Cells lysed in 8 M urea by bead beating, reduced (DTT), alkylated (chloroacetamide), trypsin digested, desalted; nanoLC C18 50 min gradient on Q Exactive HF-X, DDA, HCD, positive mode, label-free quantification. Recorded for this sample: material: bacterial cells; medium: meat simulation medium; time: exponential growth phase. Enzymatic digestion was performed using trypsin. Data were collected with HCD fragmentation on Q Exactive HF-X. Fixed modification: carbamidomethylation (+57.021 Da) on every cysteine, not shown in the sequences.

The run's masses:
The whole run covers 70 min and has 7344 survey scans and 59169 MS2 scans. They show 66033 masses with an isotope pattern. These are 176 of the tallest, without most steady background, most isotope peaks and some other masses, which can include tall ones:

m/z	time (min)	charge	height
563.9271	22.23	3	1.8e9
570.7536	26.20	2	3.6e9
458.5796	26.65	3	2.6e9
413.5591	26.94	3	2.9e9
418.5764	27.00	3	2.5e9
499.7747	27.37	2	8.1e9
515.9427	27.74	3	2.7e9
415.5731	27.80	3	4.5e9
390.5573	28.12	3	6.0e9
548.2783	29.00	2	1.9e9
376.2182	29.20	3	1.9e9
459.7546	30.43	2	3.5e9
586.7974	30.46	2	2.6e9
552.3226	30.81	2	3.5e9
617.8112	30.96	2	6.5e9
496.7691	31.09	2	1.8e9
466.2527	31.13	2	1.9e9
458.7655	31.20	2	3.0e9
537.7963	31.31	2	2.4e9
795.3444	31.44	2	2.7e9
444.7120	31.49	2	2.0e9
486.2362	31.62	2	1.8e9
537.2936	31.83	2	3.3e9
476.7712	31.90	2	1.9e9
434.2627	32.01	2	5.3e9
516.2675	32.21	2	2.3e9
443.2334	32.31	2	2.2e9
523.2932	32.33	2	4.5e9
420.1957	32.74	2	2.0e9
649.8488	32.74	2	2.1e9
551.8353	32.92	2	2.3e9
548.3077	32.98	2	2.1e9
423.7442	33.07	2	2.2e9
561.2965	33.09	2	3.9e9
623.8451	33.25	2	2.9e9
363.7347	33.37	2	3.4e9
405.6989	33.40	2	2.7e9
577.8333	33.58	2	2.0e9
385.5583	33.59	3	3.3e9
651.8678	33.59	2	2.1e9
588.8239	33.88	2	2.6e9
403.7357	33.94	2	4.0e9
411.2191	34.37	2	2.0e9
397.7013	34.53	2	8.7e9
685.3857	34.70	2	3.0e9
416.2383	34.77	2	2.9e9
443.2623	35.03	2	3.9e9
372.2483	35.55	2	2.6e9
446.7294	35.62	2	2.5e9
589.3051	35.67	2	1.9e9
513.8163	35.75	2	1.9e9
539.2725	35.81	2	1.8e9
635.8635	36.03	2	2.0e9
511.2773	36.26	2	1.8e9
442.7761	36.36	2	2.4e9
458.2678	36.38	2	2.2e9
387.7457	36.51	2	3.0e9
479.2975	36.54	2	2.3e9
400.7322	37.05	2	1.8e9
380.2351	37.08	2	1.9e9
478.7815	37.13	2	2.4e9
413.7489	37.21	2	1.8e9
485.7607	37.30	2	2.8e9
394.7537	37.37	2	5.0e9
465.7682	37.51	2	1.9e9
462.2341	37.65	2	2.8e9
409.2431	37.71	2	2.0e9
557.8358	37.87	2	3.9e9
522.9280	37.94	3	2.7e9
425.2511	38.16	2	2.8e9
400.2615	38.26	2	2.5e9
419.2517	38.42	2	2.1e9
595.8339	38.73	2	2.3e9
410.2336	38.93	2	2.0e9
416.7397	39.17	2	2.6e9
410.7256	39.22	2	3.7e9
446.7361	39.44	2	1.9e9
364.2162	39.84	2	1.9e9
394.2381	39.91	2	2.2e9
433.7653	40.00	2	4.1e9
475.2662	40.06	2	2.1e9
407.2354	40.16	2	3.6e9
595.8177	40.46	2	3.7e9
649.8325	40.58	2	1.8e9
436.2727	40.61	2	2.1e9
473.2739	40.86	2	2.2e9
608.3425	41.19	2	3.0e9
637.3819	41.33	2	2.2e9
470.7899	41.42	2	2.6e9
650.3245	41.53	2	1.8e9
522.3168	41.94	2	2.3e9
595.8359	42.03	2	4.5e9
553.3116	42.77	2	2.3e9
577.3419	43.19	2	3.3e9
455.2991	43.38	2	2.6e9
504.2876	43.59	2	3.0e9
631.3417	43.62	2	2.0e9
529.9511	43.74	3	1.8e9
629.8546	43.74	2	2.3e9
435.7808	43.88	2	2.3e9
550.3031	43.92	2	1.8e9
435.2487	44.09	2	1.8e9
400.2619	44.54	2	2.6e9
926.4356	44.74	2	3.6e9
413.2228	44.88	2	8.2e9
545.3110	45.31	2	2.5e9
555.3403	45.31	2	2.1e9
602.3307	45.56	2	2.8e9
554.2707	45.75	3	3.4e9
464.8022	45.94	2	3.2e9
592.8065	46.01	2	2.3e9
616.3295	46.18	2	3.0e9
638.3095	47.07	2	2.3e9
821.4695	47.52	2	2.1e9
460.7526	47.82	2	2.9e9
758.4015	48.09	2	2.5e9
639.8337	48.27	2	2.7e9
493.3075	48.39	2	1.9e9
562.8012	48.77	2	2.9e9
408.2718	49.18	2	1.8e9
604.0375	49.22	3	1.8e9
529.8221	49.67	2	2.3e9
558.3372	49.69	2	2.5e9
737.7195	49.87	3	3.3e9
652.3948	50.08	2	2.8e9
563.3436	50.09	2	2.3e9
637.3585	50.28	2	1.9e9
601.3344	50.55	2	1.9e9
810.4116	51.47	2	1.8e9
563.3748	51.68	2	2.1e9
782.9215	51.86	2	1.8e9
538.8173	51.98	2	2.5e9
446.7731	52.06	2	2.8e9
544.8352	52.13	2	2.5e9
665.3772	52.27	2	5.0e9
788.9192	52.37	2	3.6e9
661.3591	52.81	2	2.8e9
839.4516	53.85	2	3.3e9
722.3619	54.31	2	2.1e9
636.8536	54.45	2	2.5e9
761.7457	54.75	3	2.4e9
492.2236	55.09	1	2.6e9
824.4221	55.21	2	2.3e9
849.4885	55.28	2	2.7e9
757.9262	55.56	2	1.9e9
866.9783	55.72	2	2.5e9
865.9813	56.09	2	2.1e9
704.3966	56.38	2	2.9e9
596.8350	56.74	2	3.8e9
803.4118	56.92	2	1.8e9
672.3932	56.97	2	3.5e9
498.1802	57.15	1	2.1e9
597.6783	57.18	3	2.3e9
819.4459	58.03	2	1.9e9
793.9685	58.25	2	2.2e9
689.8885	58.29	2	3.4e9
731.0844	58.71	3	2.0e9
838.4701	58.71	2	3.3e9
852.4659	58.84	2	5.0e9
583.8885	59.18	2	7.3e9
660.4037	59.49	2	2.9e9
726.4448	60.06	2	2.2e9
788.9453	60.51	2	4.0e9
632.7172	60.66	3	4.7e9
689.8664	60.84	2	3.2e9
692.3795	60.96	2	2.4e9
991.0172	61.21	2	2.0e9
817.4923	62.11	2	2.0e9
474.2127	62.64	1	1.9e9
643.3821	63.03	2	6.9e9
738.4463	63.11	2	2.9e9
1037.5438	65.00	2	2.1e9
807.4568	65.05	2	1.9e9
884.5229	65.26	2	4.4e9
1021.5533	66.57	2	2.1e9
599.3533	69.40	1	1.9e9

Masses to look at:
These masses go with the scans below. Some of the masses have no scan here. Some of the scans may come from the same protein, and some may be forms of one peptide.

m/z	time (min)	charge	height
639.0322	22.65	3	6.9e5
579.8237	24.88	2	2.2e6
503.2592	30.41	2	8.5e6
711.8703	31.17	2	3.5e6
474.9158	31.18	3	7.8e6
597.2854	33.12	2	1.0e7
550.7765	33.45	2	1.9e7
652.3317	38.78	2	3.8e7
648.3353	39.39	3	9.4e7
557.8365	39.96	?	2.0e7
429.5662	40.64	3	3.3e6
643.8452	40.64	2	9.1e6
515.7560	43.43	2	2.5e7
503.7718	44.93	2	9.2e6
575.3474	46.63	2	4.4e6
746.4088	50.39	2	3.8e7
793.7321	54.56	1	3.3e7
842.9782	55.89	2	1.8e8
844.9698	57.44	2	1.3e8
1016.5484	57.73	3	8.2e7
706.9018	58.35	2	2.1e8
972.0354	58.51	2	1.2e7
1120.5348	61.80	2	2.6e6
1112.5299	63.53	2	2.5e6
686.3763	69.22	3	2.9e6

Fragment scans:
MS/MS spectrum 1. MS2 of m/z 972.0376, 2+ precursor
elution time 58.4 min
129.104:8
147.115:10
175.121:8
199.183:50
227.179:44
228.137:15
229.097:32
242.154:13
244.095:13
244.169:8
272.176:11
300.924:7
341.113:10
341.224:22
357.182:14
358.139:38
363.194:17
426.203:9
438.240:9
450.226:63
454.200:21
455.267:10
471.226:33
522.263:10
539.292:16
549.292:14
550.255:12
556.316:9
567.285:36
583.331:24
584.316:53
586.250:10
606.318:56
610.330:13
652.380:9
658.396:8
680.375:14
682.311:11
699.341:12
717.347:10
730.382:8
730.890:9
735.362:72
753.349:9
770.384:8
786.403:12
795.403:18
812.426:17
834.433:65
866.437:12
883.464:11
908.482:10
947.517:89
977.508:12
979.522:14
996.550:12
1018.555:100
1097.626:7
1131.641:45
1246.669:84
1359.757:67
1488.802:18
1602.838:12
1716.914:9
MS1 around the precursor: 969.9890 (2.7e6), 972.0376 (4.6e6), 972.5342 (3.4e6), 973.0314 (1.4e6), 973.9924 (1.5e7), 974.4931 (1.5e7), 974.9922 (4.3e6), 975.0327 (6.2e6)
Putative peptide: ILNNELDLALVEGVSSEK
P(correct): 99%
From: LysR family transcriptional regulator (BTBSAS_20167, A0A1D2KZ27)
Fragment assignments: y10 = 1018.555 | y9 = 947.517 | y12 = 1246.669 | y7 = 735.362 | y13 = 1359.757 | y8 = 834.433 | y4 = 450.226 | y6 = 606.318 | b5 = 584.316 | a2 = 199.183 | y11 = 1131.641 | b2 = 227.179 | int(NNE) = 358.139 | b5-NH3 = 567.285 | int(LNNE) = 471.226 | int(NN) = 229.097 | b3 = 341.224 | y14 = 1488.802 | b7-NH3 = 795.403 | y3 = 363.194 | b7 = 812.426 | int(LN) = 228.137 | y5 = 549.292 | y13++ = 680.375 | b9-NH3 = 979.522 | int(NEL) = 357.182 | int(NE) = 244.095 | y15 = 1602.838 | b9 = 996.550 | b8-NH3 = 908.482 | y1 = 147.115 | b4 = 455.267 | y7-H2O = 717.347 | a5 = 556.316 | b4-NH3 = 438.240 | y1-H2O = 129.104

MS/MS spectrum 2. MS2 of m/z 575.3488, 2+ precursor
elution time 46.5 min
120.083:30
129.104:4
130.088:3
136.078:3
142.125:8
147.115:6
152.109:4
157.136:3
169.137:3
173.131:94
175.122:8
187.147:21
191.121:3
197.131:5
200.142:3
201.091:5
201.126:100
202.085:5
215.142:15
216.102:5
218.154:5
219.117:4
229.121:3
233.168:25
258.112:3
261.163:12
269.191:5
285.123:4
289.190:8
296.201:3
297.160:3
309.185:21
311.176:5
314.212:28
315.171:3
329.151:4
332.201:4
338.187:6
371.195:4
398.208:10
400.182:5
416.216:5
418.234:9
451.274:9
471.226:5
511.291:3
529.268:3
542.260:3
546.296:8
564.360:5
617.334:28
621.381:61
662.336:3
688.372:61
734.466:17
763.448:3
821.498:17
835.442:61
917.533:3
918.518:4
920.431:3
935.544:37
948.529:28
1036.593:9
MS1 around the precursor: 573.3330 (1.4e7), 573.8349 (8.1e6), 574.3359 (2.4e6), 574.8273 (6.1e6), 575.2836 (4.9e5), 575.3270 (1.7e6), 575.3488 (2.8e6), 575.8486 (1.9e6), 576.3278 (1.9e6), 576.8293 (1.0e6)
Putative peptide: LTNSIGIIYR
P(correct): 90%
From: LysR family transcriptional regulator (BTBSAS_20167, A0A1D2KZ27)
Fragment assignments: y5 = 621.381 | y8 = 935.544 | a2 = 187.147 | y7 = 821.498 | y6 = 734.466 | b2 = 215.142 | b4-H2O = 398.208 | y9 = 1036.593 | y3 = 451.274 | y1 = 175.122 | y2 = 338.187 | b4 = 416.216 | y4 = 564.360 | b2-H2O = 197.131 | b3-H2O = 311.176 | y8-NH3 = 918.518 | int(NSI-H2O) = 297.160 | int(NSI) = 315.171 | y8-H2O = 917.533 | Imm-Y = 136.078 | b5-H2O = 511.291
Looks chimeric with: SLLFAAQEAAK/2 at m/z 574.83, with y1 = 147.115 | b2 = 201.126 | y2 = 218.154 | y3 = 289.190 | b3 = 314.212 | y4 = 418.234 | y5 = 546.296 | y6 = 617.334 | y7 = 688.372 | y8 = 835.442 | y9 = 948.529

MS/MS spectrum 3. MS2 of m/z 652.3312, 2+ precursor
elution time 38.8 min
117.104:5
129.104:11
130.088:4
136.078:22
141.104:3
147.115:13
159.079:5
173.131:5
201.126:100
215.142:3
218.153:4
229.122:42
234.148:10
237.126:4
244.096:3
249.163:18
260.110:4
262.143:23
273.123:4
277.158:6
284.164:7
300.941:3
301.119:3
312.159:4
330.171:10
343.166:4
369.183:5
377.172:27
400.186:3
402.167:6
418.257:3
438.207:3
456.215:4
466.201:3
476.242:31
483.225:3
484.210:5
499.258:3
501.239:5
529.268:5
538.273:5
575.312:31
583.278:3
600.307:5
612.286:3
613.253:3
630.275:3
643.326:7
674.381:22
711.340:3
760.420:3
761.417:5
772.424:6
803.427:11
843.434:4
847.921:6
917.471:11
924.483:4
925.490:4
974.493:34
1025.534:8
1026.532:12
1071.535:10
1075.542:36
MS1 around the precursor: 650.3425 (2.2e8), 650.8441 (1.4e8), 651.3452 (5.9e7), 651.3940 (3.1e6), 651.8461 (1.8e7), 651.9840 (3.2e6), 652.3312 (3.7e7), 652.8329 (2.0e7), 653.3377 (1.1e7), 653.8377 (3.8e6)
Putative peptide: DLTGNEVVVDDK
P(correct): 99%
From: Putative hemin transport system permease protein HrtB (BTBSAS_10223, A0A1D2KZ04)
Fragment assignments: a2 = 201.126 | b2 = 229.122 | y10 = 1075.542 | y9 = 974.493 | y5 = 575.312 | y4 = 476.242 | y3 = 377.172 | y2 = 262.143 | y6 = 674.381 | y1 = 147.115 | y1-H2O = 129.104 | y7 = 803.427 | y8 = 917.471 | b3 = 330.171 | prec-H2O++ = 643.326 | int(TGNE) = 402.167 | y10++ = 538.273 | b5 = 501.239 | int(TG) = 159.079 | b4-H2O = 369.183 | y10-H2O++ = 529.268 | b5-NH3 = 484.210 | int(TGN) = 273.123 | y1-NH3 = 130.088 | b3-H2O = 312.159 | int(NEV) = 343.166 | b7-H2O = 711.340 | int(NE) = 244.096 | b5-H2O = 483.225 | b6-NH3 = 613.253 | int(GNEV) = 400.186 | int(GNE) = 301.119 | int(LT) = 215.142

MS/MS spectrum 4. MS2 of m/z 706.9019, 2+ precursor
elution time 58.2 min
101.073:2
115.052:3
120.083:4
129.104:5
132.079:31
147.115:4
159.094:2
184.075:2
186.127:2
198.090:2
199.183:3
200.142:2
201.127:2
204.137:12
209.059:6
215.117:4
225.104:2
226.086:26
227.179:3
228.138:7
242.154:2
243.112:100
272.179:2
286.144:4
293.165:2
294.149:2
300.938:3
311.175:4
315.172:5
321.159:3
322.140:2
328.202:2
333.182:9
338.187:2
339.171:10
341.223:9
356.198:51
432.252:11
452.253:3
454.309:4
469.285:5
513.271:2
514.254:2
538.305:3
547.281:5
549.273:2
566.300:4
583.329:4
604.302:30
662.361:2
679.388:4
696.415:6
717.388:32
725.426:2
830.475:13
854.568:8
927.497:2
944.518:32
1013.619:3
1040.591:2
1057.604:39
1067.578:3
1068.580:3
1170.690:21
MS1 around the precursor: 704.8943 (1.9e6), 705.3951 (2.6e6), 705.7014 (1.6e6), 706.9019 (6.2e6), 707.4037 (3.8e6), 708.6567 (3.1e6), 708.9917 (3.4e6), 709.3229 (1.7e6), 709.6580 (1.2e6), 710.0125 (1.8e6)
Putative peptide: NQILNIIGDVEGK
P(correct): 99%
From: Putative ribose-phosphate pyrophosphokinase (prs, A0A1D2LG69)
Fragment assignments: b2 = 243.112 | b3 = 356.198 | y10 = 1057.604 | y7 = 717.388 | y9 = 944.518 | y6 = 604.302 | b2-NH3 = 226.086 | y11 = 1170.690 | y8 = 830.475 | y2 = 204.137 | y4 = 432.252 | b3-NH3 = 339.171 | y3 = 333.182 | int(ILN) = 341.223 | int(LN) = 228.138 | b6 = 696.415 | y5 = 547.281 | b4 = 469.285 | y3-H2O = 315.172 | y1-H2O = 129.104 | b5-NH3 = 566.300 | b6-NH3 = 679.388 | int(ILNI) = 454.309 | b5 = 583.329 | y1 = 147.115 | int(IGD) = 286.144 | a2 = 215.117 | b4-NH3 = 452.253 | int(IL-CO) = 199.183 | int(IL) = 227.179 | y9-NH3 = 927.497 | b2-H2O = 225.104 | int(LN-CO) = 200.142 | a3 = 328.202 | y2-H2O = 186.127 | int(QI) = 242.154 | b3-H2O = 338.187 | Imm-Q = 101.073

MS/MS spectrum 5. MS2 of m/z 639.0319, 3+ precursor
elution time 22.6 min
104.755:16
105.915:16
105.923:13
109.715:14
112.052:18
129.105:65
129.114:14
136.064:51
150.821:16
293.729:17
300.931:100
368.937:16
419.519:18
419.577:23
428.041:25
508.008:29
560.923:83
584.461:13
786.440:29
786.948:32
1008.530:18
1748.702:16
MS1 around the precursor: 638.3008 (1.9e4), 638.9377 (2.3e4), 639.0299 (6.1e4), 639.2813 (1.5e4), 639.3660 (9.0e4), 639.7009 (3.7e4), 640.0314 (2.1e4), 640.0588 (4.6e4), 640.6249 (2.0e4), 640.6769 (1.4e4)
Putative peptide: none found

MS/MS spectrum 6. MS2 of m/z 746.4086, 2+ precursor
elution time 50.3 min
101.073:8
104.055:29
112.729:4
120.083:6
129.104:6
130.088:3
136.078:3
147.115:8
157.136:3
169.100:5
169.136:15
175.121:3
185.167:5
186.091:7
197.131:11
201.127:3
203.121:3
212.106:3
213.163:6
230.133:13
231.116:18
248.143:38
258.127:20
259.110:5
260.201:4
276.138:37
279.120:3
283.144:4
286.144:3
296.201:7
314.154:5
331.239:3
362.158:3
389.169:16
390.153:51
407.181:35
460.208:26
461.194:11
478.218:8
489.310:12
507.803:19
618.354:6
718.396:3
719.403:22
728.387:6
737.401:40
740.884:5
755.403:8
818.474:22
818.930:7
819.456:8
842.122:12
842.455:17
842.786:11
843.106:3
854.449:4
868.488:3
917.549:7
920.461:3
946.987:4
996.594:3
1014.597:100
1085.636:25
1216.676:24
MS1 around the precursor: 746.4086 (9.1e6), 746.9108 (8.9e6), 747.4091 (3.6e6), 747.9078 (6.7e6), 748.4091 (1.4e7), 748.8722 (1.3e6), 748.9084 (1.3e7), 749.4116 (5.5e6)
Putative peptide: QFMAPVVTEGTALK
P(correct): 99%
From: Putative hemin transport system permease protein HrtB (BTBSAS_10223, A0A1D2KZ04)
Fragment assignments: y10 = 1014.597 | b3-NH3 = 390.153 | prec-H2O++ = 737.401 | a2 = 248.143 | b2 = 276.138 | b3 = 407.181 | Imm-M = 104.055 | b4-H2O = 460.208 | y11 = 1085.636 | y12 = 1216.676 | y8 = 818.474 | y7 = 719.403 | b2-H2O = 258.127 | y10++ = 507.803 | b3-H2O = 389.169 | int(PV-CO) = 169.136 | y5 = 489.310 | int(PV) = 197.131 | b4-NH3 = 461.194 | y1 = 147.115 | b4 = 478.218 | a1 = 101.073 | b7-H2O = 755.403 | int(PVV) = 296.201 | y9 = 917.549 | y6 = 618.354 | Imm-F = 120.083 | y1-H2O = 129.104 | int(AP) = 169.100 | b2-NH3 = 259.110 | y2 = 260.201 | y3 = 331.239 | y10-H2O = 996.594 | int(VT) = 201.127 | int(FM) = 279.120 | y1-NH3 = 130.088

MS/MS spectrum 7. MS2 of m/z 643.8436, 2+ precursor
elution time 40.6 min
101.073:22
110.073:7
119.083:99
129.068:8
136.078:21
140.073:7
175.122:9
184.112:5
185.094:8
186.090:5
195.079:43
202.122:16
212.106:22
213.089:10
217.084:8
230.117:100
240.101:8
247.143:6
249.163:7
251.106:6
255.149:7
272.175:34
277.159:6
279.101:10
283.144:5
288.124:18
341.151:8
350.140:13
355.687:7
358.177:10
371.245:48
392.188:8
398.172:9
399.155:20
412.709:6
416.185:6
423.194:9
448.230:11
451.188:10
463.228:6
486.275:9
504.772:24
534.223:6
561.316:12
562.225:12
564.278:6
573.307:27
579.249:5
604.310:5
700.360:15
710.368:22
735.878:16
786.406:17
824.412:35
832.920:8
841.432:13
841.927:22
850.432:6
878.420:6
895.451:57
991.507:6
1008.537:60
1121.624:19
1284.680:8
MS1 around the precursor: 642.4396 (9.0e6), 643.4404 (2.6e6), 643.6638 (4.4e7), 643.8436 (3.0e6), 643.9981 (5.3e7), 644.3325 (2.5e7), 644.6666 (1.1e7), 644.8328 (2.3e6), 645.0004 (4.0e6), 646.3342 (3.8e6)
Putative peptide: TDVTYFGIDKK
P(correct): 40%
Next best: anything else, 60%
From: Putative hemin transport system permease protein HrtB (BTBSAS_10223, A0A1D2KZ04), if the peptide is right
Fragment assignments: Imm-Y = 136.078 | b2 = 217.084

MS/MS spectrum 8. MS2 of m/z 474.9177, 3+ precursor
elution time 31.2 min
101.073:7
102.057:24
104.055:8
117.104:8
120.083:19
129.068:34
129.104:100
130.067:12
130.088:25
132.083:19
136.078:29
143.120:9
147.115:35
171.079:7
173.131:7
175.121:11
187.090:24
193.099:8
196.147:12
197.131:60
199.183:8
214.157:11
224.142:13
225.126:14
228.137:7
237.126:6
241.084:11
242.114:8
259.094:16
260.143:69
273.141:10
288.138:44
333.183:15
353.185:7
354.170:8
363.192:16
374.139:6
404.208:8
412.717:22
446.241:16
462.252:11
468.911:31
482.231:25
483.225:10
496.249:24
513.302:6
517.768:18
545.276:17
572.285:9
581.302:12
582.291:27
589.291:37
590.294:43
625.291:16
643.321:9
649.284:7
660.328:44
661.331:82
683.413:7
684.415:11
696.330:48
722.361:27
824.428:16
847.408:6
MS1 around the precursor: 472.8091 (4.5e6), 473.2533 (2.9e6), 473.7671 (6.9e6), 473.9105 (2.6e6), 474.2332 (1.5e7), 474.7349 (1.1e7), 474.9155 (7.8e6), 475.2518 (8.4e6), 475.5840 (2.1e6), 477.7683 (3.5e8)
Putative peptide: QLEEVKAEYGEK
P(correct): 99%
From: Putative hemin transport system permease protein HrtB (BTBSAS_10223, A0A1D2KZ04)
Fragment assignments: y1-H2O = 129.104 | y6 = 696.330 | y1 = 147.115 | prec-H2O+++ = 468.911 | Imm-Y = 136.078 | y10-H2O++ = 582.291 | b4-H2O = 482.231 | y1-NH3 = 130.088 | Imm-E = 102.057 | y4 = 496.249 | y7++ = 412.717 | y9-H2O++ = 517.768 | y5 = 625.291 | y7 = 824.428 | y3 = 333.183 | b2-NH3 = 225.126 | b2-H2O = 224.142 | b5-H2O = 581.302 | y8++ = 462.252 | a2 = 214.157 | b3-NH3 = 354.170 | y7-NH3++ = 404.208 | a1 = 101.073 | b3-H2O = 353.185

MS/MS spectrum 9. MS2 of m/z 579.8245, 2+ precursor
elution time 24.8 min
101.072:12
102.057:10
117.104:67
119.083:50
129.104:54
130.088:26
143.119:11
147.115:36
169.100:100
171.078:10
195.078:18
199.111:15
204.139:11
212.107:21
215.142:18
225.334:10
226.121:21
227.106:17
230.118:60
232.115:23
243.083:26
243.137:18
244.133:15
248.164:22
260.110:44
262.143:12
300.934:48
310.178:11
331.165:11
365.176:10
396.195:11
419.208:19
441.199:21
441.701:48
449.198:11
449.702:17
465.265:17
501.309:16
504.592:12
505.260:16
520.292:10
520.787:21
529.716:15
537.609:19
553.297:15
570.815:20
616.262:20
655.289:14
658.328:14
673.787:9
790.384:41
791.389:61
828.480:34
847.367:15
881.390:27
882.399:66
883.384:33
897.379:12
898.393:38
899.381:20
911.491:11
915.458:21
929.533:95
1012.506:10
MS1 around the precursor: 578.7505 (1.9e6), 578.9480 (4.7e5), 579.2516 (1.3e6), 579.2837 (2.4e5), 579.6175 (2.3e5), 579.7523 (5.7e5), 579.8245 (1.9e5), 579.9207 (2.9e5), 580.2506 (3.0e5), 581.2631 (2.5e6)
Putative peptide: TQTGNRPGVTK
P(correct): 98%
From: Ribosome biogenesis GTPase A (ylqF, A0A1D2LWK7)
Fragment assignments: y9 = 929.533 | b2 = 230.118 | y1-H2O = 129.104 | y1 = 147.115 | y8 = 828.480 | y1-NH3 = 130.088 | y2 = 248.164 | y10-NH3++ = 520.787 | b2-H2O = 212.107 | prec-H2O++ = 570.815 | y9++ = 465.265 | y5 = 501.309 | b6 = 658.328 | Imm-Q = 101.072 | b9 = 911.491 | b3 = 331.165 | b10 = 1012.506 | y10-H2O++ = 520.292

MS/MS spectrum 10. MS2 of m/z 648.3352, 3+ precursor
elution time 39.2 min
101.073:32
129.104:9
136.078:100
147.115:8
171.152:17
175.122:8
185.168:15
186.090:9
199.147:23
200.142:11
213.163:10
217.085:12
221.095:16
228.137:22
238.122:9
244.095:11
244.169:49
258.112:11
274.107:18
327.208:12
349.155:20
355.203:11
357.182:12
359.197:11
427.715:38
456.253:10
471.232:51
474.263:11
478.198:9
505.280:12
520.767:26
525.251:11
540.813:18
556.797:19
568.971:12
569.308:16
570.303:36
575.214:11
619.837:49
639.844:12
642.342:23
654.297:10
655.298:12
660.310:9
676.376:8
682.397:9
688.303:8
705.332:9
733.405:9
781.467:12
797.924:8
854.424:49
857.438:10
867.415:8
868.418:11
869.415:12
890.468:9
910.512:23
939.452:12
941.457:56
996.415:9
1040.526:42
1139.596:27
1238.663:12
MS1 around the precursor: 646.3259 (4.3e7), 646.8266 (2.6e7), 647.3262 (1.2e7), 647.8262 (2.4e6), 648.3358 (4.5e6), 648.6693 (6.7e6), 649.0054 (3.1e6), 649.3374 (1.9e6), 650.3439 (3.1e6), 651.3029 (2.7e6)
Putative peptide: YGQENIVVVSPDHSGVSR
P(correct): 99%
From: Putative ribose-phosphate pyrophosphokinase (prs, A0A1D2LG69)
Fragment assignments: Imm-Y = 136.078 | y9 = 941.457 | y9++ = 471.232 | y8 = 854.424 | y12++ = 619.837 | y10 = 1040.526 | y8++ = 427.715 | y11++ = 570.303 | Imm-Q = 101.073 | y11 = 1139.596 | y10++ = 520.767 | int(VV) = 199.147 | y6 = 642.342 | int(NI) = 228.137 | b3 = 349.155 | int(VV-CO) = 171.152 | b2 = 221.095 | int(IV-CO) = 185.168 | int(ENI) = 357.182 | int(NIV) = 327.208 | y5 = 505.280 | y12 = 1238.663 | int(EN) = 244.095 | int(NI-CO) = 200.142 | b5-NH3 = 575.214 | int(QE) = 258.112 | int(IV) = 213.163 | int(ENIV) = 456.253 | b6 = 705.332 | int(GQ) = 186.090 | y17++ = 890.468 | b4 = 478.198 | y14++ = 733.405 | b6-NH3 = 688.303 | y13++ = 676.376 | y15++ = 797.924 | y1 = 175.122
Looks chimeric with: TDGIEVLTHSPK/2 at m/z 648.86, with y1 = 147.115 | b2 = 217.085 | y2 = 244.169 | b3 = 274.107 | y6 = 682.397 | y7 = 781.467 | y8 = 910.512

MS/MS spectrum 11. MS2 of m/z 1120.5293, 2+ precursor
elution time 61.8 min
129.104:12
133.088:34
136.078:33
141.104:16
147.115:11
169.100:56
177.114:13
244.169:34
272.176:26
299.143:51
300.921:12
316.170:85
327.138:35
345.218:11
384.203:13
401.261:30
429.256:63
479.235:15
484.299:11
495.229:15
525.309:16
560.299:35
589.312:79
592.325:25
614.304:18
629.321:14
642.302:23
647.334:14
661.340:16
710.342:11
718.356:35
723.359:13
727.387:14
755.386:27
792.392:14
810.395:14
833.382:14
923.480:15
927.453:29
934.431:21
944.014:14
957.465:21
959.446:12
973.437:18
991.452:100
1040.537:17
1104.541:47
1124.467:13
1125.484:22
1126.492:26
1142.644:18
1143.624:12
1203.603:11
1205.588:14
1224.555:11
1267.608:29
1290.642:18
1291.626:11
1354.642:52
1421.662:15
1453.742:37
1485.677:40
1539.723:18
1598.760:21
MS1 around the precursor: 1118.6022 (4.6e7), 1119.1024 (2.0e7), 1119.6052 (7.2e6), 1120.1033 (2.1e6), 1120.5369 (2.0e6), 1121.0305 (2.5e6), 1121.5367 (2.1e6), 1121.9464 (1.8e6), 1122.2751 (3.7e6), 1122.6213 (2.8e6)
Putative peptide: YYPAFLMSYLGTDEPM(+15.99)TPK
P(correct): 90%
From: Ribosome biogenesis GTPase A (ylqF, A0A1D2LWK7)
Fragment assignments: y9 = 991.452 | int(PAF) = 316.170 | y5 = 589.312 | int(PAFL) = 429.256 | int(PA) = 169.100 | y12 = 1354.642 | a2 = 299.143 | y10 = 1104.541 | y13 = 1485.677 | int(PAFLM) = 560.299 | b2 = 327.138 | y6 = 718.356 | y2 = 244.169 | Imm-Y = 136.078 | y9-CH4SO = 927.453 | y11 = 1267.608 | b6 = 755.386 | b5 = 642.302 | y17++ = 957.465 | y14 = 1598.760 | y8 = 934.431 | y9-H2O = 973.437 | y12-CH4SO = 1290.642 | a5 = 614.304 | y10-CH4SO = 1040.537 | int(PA-CO) = 141.104 | y5-CH4SO = 525.309 | int(YPAF) = 479.235 | b4 = 495.229 | a6 = 727.387 | y7 = 833.382 | int(PAFLMS) = 647.334 | y1-H2O = 129.104 | y1 = 147.115 | y11-CH4SO = 1203.603 | y3 = 345.218

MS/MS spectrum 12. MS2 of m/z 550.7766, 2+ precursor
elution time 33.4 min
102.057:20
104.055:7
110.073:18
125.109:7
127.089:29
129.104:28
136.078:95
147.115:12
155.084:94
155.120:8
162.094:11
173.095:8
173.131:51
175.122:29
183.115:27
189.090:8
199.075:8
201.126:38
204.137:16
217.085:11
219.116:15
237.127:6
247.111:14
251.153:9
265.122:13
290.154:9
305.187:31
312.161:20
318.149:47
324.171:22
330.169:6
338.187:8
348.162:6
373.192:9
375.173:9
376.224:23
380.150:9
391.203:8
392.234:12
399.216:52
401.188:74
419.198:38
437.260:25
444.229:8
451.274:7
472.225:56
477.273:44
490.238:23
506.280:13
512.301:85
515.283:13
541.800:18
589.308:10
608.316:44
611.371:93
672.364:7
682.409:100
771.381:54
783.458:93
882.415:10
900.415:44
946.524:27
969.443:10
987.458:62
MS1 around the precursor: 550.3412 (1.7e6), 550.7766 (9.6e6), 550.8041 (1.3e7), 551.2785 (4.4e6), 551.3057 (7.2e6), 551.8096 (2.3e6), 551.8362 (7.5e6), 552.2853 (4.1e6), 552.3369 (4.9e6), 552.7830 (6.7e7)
Putative peptide: LSEYMTATGK
P(correct): 99%
From: tRNA pseudouridine synthase B (truB, A0A2X0QRZ1)
Fragment assignments: Imm-Y = 136.078 | y9 = 987.458 | y7 = 771.381 | a2 = 173.131 | y6 = 608.316 | y5 = 477.273 | b2 = 201.126 | y3 = 305.187 | y1-H2O = 129.104 | b2-H2O = 183.115 | y4 = 376.224 | Imm-E = 102.057 | b3-H2O = 312.161 | y2 = 204.137 | y1 = 147.115 | y8-H2O = 882.415 | y9-H2O = 969.443 | int(SEY) = 380.150 | Imm-M = 104.055 | b3 = 330.169

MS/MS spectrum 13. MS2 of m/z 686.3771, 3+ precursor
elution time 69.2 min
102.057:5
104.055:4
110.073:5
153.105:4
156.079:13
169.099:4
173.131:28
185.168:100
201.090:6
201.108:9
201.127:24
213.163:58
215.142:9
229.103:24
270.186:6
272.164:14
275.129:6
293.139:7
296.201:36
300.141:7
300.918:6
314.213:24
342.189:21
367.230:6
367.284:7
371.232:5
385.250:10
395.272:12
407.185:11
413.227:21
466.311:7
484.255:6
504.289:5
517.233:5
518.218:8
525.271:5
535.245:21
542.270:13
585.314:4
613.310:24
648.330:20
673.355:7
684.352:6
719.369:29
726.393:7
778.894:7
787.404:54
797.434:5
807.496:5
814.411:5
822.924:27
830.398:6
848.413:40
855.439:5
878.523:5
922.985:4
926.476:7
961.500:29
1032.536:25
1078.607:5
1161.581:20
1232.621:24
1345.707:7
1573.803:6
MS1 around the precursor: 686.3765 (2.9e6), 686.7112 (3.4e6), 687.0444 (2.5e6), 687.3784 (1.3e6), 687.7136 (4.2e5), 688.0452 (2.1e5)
Putative peptide: VLTVAPMLAEAIEAIQNHH
P(correct): 99%
From: Putative ribose-phosphate pyrophosphokinase (prs, A0A1D2LG69)
Fragment assignments: a2 = 185.168 | b2 = 213.163 | y14++ = 787.404 | y7 = 848.413 | b3-H2O = 296.201 | y6 = 719.369 | y8 = 961.500 | int(TV-CO) = 173.131 | y15++ = 822.924 | y9 = 1032.536 | b3 = 314.213 | int(PMLAEA) = 613.310 | int(TV) = 201.127 | int(PM) = 229.103 | y11 = 1232.621 | y4 = 535.245 | int(PML) = 342.189 | int(APML) = 413.227 | y10 = 1161.581 | y5 = 648.330 | int(TVA) = 272.164 | int(PMLAE) = 542.270 | y1 = 156.079 | b4-H2O = 395.272 | y3 = 407.185 | int(LTVA) = 385.250 | int(LT) = 215.142 | int(PM-CO) = 201.108 | y4-NH3 = 518.218 | y12++ = 673.355 | int(APM) = 300.141 | b5-H2O = 466.311 | y14-NH3++ = 778.894 | y12 = 1345.707 | y2 = 293.139 | y2-H2O = 275.129 | y7-H2O = 830.398 | int(AE) = 201.090 | y14 = 1573.803 | Imm-H = 110.073 | Imm-E = 102.057 | b8-H2O = 807.496 | b11-H2O = 1078.607 | y4-H2O = 517.233 | b9-H2O = 878.523 | y15-NH3++ = 814.411 | y17++ = 922.985 | int(AP) = 169.099 | Imm-M = 104.055

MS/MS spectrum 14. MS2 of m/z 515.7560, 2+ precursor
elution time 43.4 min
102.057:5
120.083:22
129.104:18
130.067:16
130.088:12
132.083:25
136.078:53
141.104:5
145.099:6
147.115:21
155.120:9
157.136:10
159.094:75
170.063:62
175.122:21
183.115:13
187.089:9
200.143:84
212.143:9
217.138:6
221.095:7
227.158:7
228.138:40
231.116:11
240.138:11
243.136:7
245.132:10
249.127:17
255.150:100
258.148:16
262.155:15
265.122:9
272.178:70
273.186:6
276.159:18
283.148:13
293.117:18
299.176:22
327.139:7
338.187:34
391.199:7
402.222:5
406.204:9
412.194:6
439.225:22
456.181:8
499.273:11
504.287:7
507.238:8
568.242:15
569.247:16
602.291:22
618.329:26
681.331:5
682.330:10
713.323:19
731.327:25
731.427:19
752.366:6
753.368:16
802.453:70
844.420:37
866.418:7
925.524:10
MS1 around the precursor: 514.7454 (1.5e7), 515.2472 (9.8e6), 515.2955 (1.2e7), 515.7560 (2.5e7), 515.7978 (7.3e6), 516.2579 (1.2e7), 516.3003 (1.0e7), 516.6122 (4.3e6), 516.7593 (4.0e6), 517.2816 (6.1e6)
Putative peptide: WLEYYEK
P(correct): 99%
From: Ribosome biogenesis GTPase A (ylqF, A0A1D2LWK7)
Fragment assignments: Imm-W = 159.094 | a2 = 272.178 | Imm-Y = 136.078 | y6 = 844.420 | y4 = 602.291 | y3 = 439.225 | y1 = 147.115 | y5-H2O = 713.323 | y1-H2O = 129.104 | y2 = 276.159 | y2-H2O = 258.148 | y1-NH3 = 130.088 | int(LEY) = 406.204 | prec-NH3++ = 507.238 | int(EYY) = 456.181 | Imm-E = 102.057
Looks chimeric with: NLALNIESR/2 at m/z 515.30, with y1 = 175.122 | b2 = 228.138 | y2 = 262.155 | b3 = 299.176 | y3 = 391.199 | y4 = 504.287 | y5 = 618.329 | y7 = 802.453

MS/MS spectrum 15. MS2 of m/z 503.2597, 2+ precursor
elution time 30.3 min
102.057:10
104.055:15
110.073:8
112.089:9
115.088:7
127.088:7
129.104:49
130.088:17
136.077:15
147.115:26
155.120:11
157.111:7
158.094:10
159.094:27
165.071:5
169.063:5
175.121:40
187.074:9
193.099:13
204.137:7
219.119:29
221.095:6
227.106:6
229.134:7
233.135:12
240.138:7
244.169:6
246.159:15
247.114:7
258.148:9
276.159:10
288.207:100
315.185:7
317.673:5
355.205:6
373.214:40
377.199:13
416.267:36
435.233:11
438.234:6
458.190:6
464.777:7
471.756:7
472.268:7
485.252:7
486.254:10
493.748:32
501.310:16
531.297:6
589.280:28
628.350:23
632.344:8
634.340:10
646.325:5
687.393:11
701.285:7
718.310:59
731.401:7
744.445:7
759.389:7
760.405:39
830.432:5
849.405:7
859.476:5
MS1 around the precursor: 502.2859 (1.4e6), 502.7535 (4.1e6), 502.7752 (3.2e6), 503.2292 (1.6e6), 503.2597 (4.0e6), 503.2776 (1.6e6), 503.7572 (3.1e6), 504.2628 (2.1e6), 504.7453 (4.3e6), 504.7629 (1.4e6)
Putative peptide: EGMWKPEK with an M+1 precursor
P(correct): 90%
From: tRNA pseudouridine synthase B (truB, A0A2X0QRZ1)
Fragment assignments: y1-H2O = 129.104 | y3 = 373.214 | prec-H2O++ = 493.748 | Imm-W = 159.094 | y1 = 147.115 | y1-NH3 = 130.088 | y4 = 501.310 | Imm-M = 104.055 | y5 = 687.393 | y2 = 276.159 | a1 = 102.057 | y2-H2O = 258.148 | b2 = 187.074 | y7++ = 438.234 | y3-H2O = 355.205 | b2-H2O = 169.063

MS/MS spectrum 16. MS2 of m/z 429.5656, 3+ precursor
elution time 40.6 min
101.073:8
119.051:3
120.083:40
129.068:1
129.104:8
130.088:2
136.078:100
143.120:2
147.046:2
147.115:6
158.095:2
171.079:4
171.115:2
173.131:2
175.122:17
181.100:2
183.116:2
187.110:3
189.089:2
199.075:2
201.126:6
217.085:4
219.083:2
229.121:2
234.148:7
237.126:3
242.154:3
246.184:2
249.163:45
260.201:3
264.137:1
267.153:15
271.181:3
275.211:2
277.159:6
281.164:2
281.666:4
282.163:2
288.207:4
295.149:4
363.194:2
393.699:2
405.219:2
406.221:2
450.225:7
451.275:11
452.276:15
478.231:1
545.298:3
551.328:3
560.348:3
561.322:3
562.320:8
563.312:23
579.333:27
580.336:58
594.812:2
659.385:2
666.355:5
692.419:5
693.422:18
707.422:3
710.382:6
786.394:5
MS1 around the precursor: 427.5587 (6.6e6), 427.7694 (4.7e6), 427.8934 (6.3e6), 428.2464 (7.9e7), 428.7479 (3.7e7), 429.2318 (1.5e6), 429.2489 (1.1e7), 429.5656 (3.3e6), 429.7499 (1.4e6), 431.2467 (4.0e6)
Putative peptide: TDVTYFGIDKK
P(correct): 99%
From: Putative hemin transport system permease protein HrtB (BTBSAS_10223, A0A1D2KZ04)
Fragment assignments: Imm-Y = 136.078 | Imm-F = 120.083 | y1-H2O = 129.104 | y1 = 147.115 | b2 = 217.085 | y5 = 560.348 | y6 = 707.422 | y3-NH3++ = 187.110 | y1-NH3 = 130.088 | y2 = 275.211 | b2-H2O = 199.075 | a2 = 189.089

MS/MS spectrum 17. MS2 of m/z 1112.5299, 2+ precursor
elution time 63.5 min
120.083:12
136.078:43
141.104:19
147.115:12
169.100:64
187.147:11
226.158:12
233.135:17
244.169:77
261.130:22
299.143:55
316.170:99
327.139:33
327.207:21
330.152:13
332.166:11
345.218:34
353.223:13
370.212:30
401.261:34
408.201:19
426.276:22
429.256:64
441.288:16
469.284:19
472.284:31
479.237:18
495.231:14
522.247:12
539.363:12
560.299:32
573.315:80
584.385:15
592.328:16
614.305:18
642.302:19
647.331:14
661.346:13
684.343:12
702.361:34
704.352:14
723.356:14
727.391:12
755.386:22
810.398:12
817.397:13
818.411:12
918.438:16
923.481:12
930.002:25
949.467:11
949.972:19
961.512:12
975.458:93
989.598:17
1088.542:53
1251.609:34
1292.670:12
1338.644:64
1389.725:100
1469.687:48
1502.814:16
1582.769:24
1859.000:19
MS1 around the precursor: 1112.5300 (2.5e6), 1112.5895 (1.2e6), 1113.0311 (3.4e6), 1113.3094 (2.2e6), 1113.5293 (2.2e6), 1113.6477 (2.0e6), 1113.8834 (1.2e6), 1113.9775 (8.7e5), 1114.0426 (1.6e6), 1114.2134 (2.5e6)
Relative to scan 11, this peptide measures about 16.00 Da lighter. The peaks in common include scan 11's b2, b4, b5, b6, y1, y2 and y3. Moved by the same mass: that scan's y5 to 573.315, y6 to 702.361, y8 to 918.438, y9 to 975.458, y10 to 1088.542.
Putative peptide: YYPAFLMSYLGTDEPMTPK
P(correct): 90%
From: Ribosome biogenesis GTPase A (ylqF, A0A1D2LWK7)
Fragment assignments: int(PAF) = 316.170 | y9 = 975.458 | y5 = 573.315 | y2 = 244.169 | int(PAFL) = 429.256 | y12 = 1338.644 | int(PA) = 169.100 | a2 = 299.143 | y10 = 1088.542 | y13 = 1469.687 | Imm-Y = 136.078 | y11 = 1251.609 | y3 = 345.218 | y6 = 702.361 | b2 = 327.139 | int(PAFLM) = 560.299 | y14 = 1582.769 | b6 = 755.386 | y3-H2O = 327.207 | y17++ iso1 = 949.972 | b5 = 642.302 | int(PA-CO) = 141.104 | int(YPAF) = 479.237 | a5 = 614.305 | y8 = 918.438 | int(PAFLMS) = 647.331 | b4 = 495.231 | int(PMT) = 330.152 | y2-H2O = 226.158 | a6 = 727.391 | y1 = 147.115 | y6-H2O = 684.343 | Imm-F = 120.083 | y17++ = 949.467 | int(YPA) = 332.166
Looks chimeric with: M(+15.99)IFNSILPPSFPYLNEPTK/2 at m/z 1112.59, with b2 = 261.130 | b3 = 408.201 | b4 = 522.247 | y8 = 961.512 | y11 = 1292.670 | y12 = 1389.725 | y13 = 1502.814

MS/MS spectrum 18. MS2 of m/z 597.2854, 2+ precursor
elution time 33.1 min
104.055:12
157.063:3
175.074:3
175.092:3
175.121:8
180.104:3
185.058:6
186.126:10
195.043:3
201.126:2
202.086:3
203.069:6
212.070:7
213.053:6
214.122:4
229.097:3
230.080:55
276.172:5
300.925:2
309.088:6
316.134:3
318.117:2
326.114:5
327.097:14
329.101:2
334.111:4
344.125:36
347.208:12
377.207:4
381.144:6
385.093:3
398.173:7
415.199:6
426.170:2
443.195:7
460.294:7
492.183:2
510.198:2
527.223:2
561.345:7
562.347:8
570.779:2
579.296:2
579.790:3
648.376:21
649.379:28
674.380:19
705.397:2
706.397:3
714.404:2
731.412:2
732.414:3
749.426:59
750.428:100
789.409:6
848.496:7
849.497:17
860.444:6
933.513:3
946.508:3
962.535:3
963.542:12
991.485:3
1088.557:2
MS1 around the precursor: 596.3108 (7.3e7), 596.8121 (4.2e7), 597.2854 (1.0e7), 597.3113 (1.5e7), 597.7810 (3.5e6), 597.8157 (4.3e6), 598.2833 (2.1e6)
Putative peptide: SDMADPSITEK
P(correct): 90%
From: Ribosome biogenesis GTPase A (ylqF, A0A1D2LWK7)
Fragment assignments: y6 = 674.380 | Imm-M = 104.055 | b2 = 203.069 | y8 = 860.444 | b2-H2O = 185.058 | y7 = 789.409 | b3 = 334.111 | y3 = 377.207 | a2 = 175.074 | y9 = 991.485
Looks chimeric with: DNNVTSTIATR/2 at m/z 596.31, with y1 = 175.121 | b2 = 230.080 | y2 = 276.172 | b3 = 344.125 | y3 = 347.208 | b4 = 443.195 | y4 = 460.294 | y5 = 561.345 | y6 = 648.376 | y7 = 749.426 | y8 = 848.496 | y9 = 962.535

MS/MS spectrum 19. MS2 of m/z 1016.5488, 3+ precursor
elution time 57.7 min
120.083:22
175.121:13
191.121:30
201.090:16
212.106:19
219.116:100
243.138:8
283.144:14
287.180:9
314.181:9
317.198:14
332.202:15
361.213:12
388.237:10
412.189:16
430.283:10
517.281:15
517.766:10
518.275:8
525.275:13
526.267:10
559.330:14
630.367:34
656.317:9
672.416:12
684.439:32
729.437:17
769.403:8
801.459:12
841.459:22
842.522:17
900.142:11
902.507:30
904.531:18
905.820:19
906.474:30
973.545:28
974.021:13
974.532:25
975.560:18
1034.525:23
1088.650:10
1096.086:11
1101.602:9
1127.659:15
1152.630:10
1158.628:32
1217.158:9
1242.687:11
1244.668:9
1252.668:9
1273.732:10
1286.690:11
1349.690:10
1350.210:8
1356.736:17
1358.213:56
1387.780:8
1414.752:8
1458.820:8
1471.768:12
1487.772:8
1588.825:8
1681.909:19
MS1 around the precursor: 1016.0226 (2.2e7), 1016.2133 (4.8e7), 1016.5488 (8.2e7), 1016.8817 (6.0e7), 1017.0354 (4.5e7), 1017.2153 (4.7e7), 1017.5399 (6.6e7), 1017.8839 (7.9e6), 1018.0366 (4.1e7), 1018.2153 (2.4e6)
Putative peptide: unassigned

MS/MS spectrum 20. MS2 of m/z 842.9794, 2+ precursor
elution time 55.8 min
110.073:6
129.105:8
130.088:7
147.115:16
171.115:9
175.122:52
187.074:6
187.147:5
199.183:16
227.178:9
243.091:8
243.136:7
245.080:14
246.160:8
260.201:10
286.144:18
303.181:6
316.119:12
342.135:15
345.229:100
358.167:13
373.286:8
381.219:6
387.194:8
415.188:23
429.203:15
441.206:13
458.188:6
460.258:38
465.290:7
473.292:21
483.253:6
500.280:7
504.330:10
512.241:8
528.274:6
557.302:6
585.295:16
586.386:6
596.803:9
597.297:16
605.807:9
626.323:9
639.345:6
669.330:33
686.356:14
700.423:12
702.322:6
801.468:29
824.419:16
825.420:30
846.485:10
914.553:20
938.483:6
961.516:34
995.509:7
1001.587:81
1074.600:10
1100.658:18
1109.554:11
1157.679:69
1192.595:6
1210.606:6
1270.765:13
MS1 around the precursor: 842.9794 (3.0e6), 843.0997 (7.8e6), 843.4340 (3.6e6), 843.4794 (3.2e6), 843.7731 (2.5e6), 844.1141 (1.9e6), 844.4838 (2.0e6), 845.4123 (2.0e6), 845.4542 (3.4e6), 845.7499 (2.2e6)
Putative peptide: VADELGVSLTNIGLQR
P(correct): 99%
From: Putative ribose-phosphate pyrophosphokinase (prs, A0A1D2LG69)
Fragment assignments: y9 = 1001.587 | y11 = 1157.679 | y1 = 175.122 | y7 = 801.468 | b4 = 415.188 | y4 = 473.292 | y8 = 914.553 | b3 = 286.144 | y10 = 1100.658 | b6 = 585.295 | int(ADEL) = 429.203 | y12 = 1270.765 | int(DEL) = 358.167 | int(ADE) = 316.119 | y6 = 700.423 | b2 = 171.115 | a4 = 387.194 | a5 = 500.280 | b5 = 528.274 | y2 = 303.181 | a6 = 557.302

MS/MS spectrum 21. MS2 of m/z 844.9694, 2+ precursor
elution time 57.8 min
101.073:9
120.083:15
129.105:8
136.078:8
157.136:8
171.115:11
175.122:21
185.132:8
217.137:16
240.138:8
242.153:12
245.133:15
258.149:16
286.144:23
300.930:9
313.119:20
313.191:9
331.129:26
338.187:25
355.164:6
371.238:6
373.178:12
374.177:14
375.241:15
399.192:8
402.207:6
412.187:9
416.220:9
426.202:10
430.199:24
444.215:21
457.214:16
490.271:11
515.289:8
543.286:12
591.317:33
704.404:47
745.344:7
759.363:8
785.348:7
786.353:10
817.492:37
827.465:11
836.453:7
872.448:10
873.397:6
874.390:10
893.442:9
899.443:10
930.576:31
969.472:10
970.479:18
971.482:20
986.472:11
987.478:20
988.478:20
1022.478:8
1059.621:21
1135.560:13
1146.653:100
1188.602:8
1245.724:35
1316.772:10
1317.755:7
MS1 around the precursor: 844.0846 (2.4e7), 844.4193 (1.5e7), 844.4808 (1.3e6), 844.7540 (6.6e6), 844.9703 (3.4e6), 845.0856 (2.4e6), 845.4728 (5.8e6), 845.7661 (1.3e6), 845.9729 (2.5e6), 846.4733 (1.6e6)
Putative peptide: IGDSAVSELILTDTVR
P(correct): 99%
From: Putative ribose-phosphate pyrophosphokinase (prs, A0A1D2LG69)
Fragment assignments: y10 = 1146.653 | y6 = 704.404 | y7 = 817.492 | y11 = 1245.724 | y5 = 591.317 | y8 = 930.576 | int(GDSA) = 331.129 | b3 = 286.144 | y9 = 1059.621 | y1 = 175.122 | b5 = 444.215 | a3 = 258.149 | y3 = 375.241 | b6 = 543.286 | b4 = 373.178 | y4 = 490.271 | b2 = 171.115 | b9 = 872.448 | y12 = 1316.772 | b5-H2O = 426.202 | a5 = 416.220 | b8 = 759.363 | a6 = 515.289 | prec-NH3++ = 836.453 | b4-H2O = 355.164

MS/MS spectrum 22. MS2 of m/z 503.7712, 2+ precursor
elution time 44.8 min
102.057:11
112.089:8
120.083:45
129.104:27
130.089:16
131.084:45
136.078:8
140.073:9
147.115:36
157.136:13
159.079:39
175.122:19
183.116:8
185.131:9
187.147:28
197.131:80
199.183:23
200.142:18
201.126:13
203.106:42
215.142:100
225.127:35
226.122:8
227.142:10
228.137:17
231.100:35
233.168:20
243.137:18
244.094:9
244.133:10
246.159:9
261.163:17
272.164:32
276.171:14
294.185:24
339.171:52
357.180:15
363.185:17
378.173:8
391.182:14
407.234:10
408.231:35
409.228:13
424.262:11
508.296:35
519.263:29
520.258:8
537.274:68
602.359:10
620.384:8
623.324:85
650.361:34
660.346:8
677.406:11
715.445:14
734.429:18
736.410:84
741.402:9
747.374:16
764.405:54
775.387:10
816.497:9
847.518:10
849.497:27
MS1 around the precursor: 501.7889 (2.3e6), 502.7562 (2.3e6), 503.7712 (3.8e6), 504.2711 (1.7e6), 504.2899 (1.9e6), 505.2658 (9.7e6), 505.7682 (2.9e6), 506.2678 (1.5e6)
Putative peptide: ELNIENFK
P(correct): 99%
From: LysR family transcriptional regulator (BTBSAS_20167, A0A1D2KZ27)
Fragment assignments: a2 = 215.142 | y4 = 537.274 | y6 = 764.405 | b3-H2O = 339.171 | Imm-F = 120.083 | y1 = 147.115 | b2-H2O = 225.127 | y3 = 408.231 | y5 = 650.361 | y4-H2O = 519.263 | y1-H2O = 129.104 | y2 = 294.185 | b2 = 243.137 | y6-NH3 = 747.374 | y1-NH3 = 130.089 | b3 = 357.180 | a1 = 102.057
Looks chimeric with: SAIIDVYAR/2 at m/z 504.29, with b2 = 159.079 | y1 = 175.122 | y2 = 246.159 | b3 = 272.164 | y3 = 409.228 | y4 = 508.296 | y5 = 623.324 | y6 = 736.410 | y7 = 849.497

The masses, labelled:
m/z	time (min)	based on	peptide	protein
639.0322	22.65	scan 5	no label	-
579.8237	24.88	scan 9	TQTGNRPGVTK	ylqF
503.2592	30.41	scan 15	EGMWKPEK with an M+1 precursor	truB
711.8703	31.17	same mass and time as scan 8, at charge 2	QLEEVKAEYGEK	Putative hemin transport system permease protein HrtB (A0A1D2KZ04)
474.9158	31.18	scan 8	QLEEVKAEYGEK	Putative hemin transport system permease protein HrtB (A0A1D2KZ04)
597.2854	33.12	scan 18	SDMADPSITEK	ylqF
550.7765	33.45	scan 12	LSEYMTATGK	truB
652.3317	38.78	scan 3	DLTGNEVVVDDK	Putative hemin transport system permease protein HrtB (A0A1D2KZ04)
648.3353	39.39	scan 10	YGQENIVVVSPDHSGVSR	prs
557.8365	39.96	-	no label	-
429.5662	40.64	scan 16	TDVTYFGIDKK	Putative hemin transport system permease protein HrtB (A0A1D2KZ04)
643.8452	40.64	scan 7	TDVTYFGIDKK (only a guess)	Putative hemin transport system permease protein HrtB (A0A1D2KZ04), if the peptide is right
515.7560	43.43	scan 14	WLEYYEK	ylqF
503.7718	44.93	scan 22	ELNIENFK	LysR family transcriptional regulator (A0A1D2KZ27)
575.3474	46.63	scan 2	LTNSIGIIYR	LysR family transcriptional regulator (A0A1D2KZ27)
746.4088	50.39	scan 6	QFMAPVVTEGTALK	Putative hemin transport system permease protein HrtB (A0A1D2KZ04)
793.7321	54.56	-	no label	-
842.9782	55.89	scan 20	VADELGVSLTNIGLQR	prs
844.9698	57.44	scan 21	IGDSAVSELILTDTVR	prs
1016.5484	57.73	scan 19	no label	-
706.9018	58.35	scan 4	NQILNIIGDVEGK	prs
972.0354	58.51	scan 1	ILNNELDLALVEGVSSEK	LysR family transcriptional regulator (A0A1D2KZ27)
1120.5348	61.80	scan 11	YYPAFLMSYLGTDEPM(+15.99)TPK	ylqF
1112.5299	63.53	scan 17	YYPAFLMSYLGTDEPMTPK	ylqF
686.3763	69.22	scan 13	VLTVAPMLAEAIEAIQNHH	prs

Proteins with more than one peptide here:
- Scans 1, 2 and 22: 3 peptides of LysR family transcriptional regulator (BTBSAS_20167, A0A1D2KZ27). These scans cover residues 134-151 and 254-271 of its 292 residues.
- Scans 3, 6, 8 and 16: 4 peptides of Putative hemin transport system permease protein HrtB (BTBSAS_10223, A0A1D2KZ04). These scans cover residues 74-85 and 105-141 of its 363 residues. Scan 7 may belong here too.
- Scans 4, 10, 13, 20 and 21: 5 peptides of Putative ribose-phosphate pyrophosphokinase (prs, A0A1D2LG69). These scans cover residues 23-38, 163-180, 204-216, 263-278 and 290-308 of its 311 residues.
- Scans 9, 11, 14, 17 and 18: 4 peptides of Ribosome biogenesis GTPase A (ylqF, A0A1D2LWK7). These scans cover residues 60-77, 146-156 and 216-234 of its 298 residues.
- Scans 12 and 15: 2 peptides of tRNA pseudouridine synthase B (truB, A0A2X0QRZ1). These scans cover residues 55-64 and 293-300 of its 309 residues.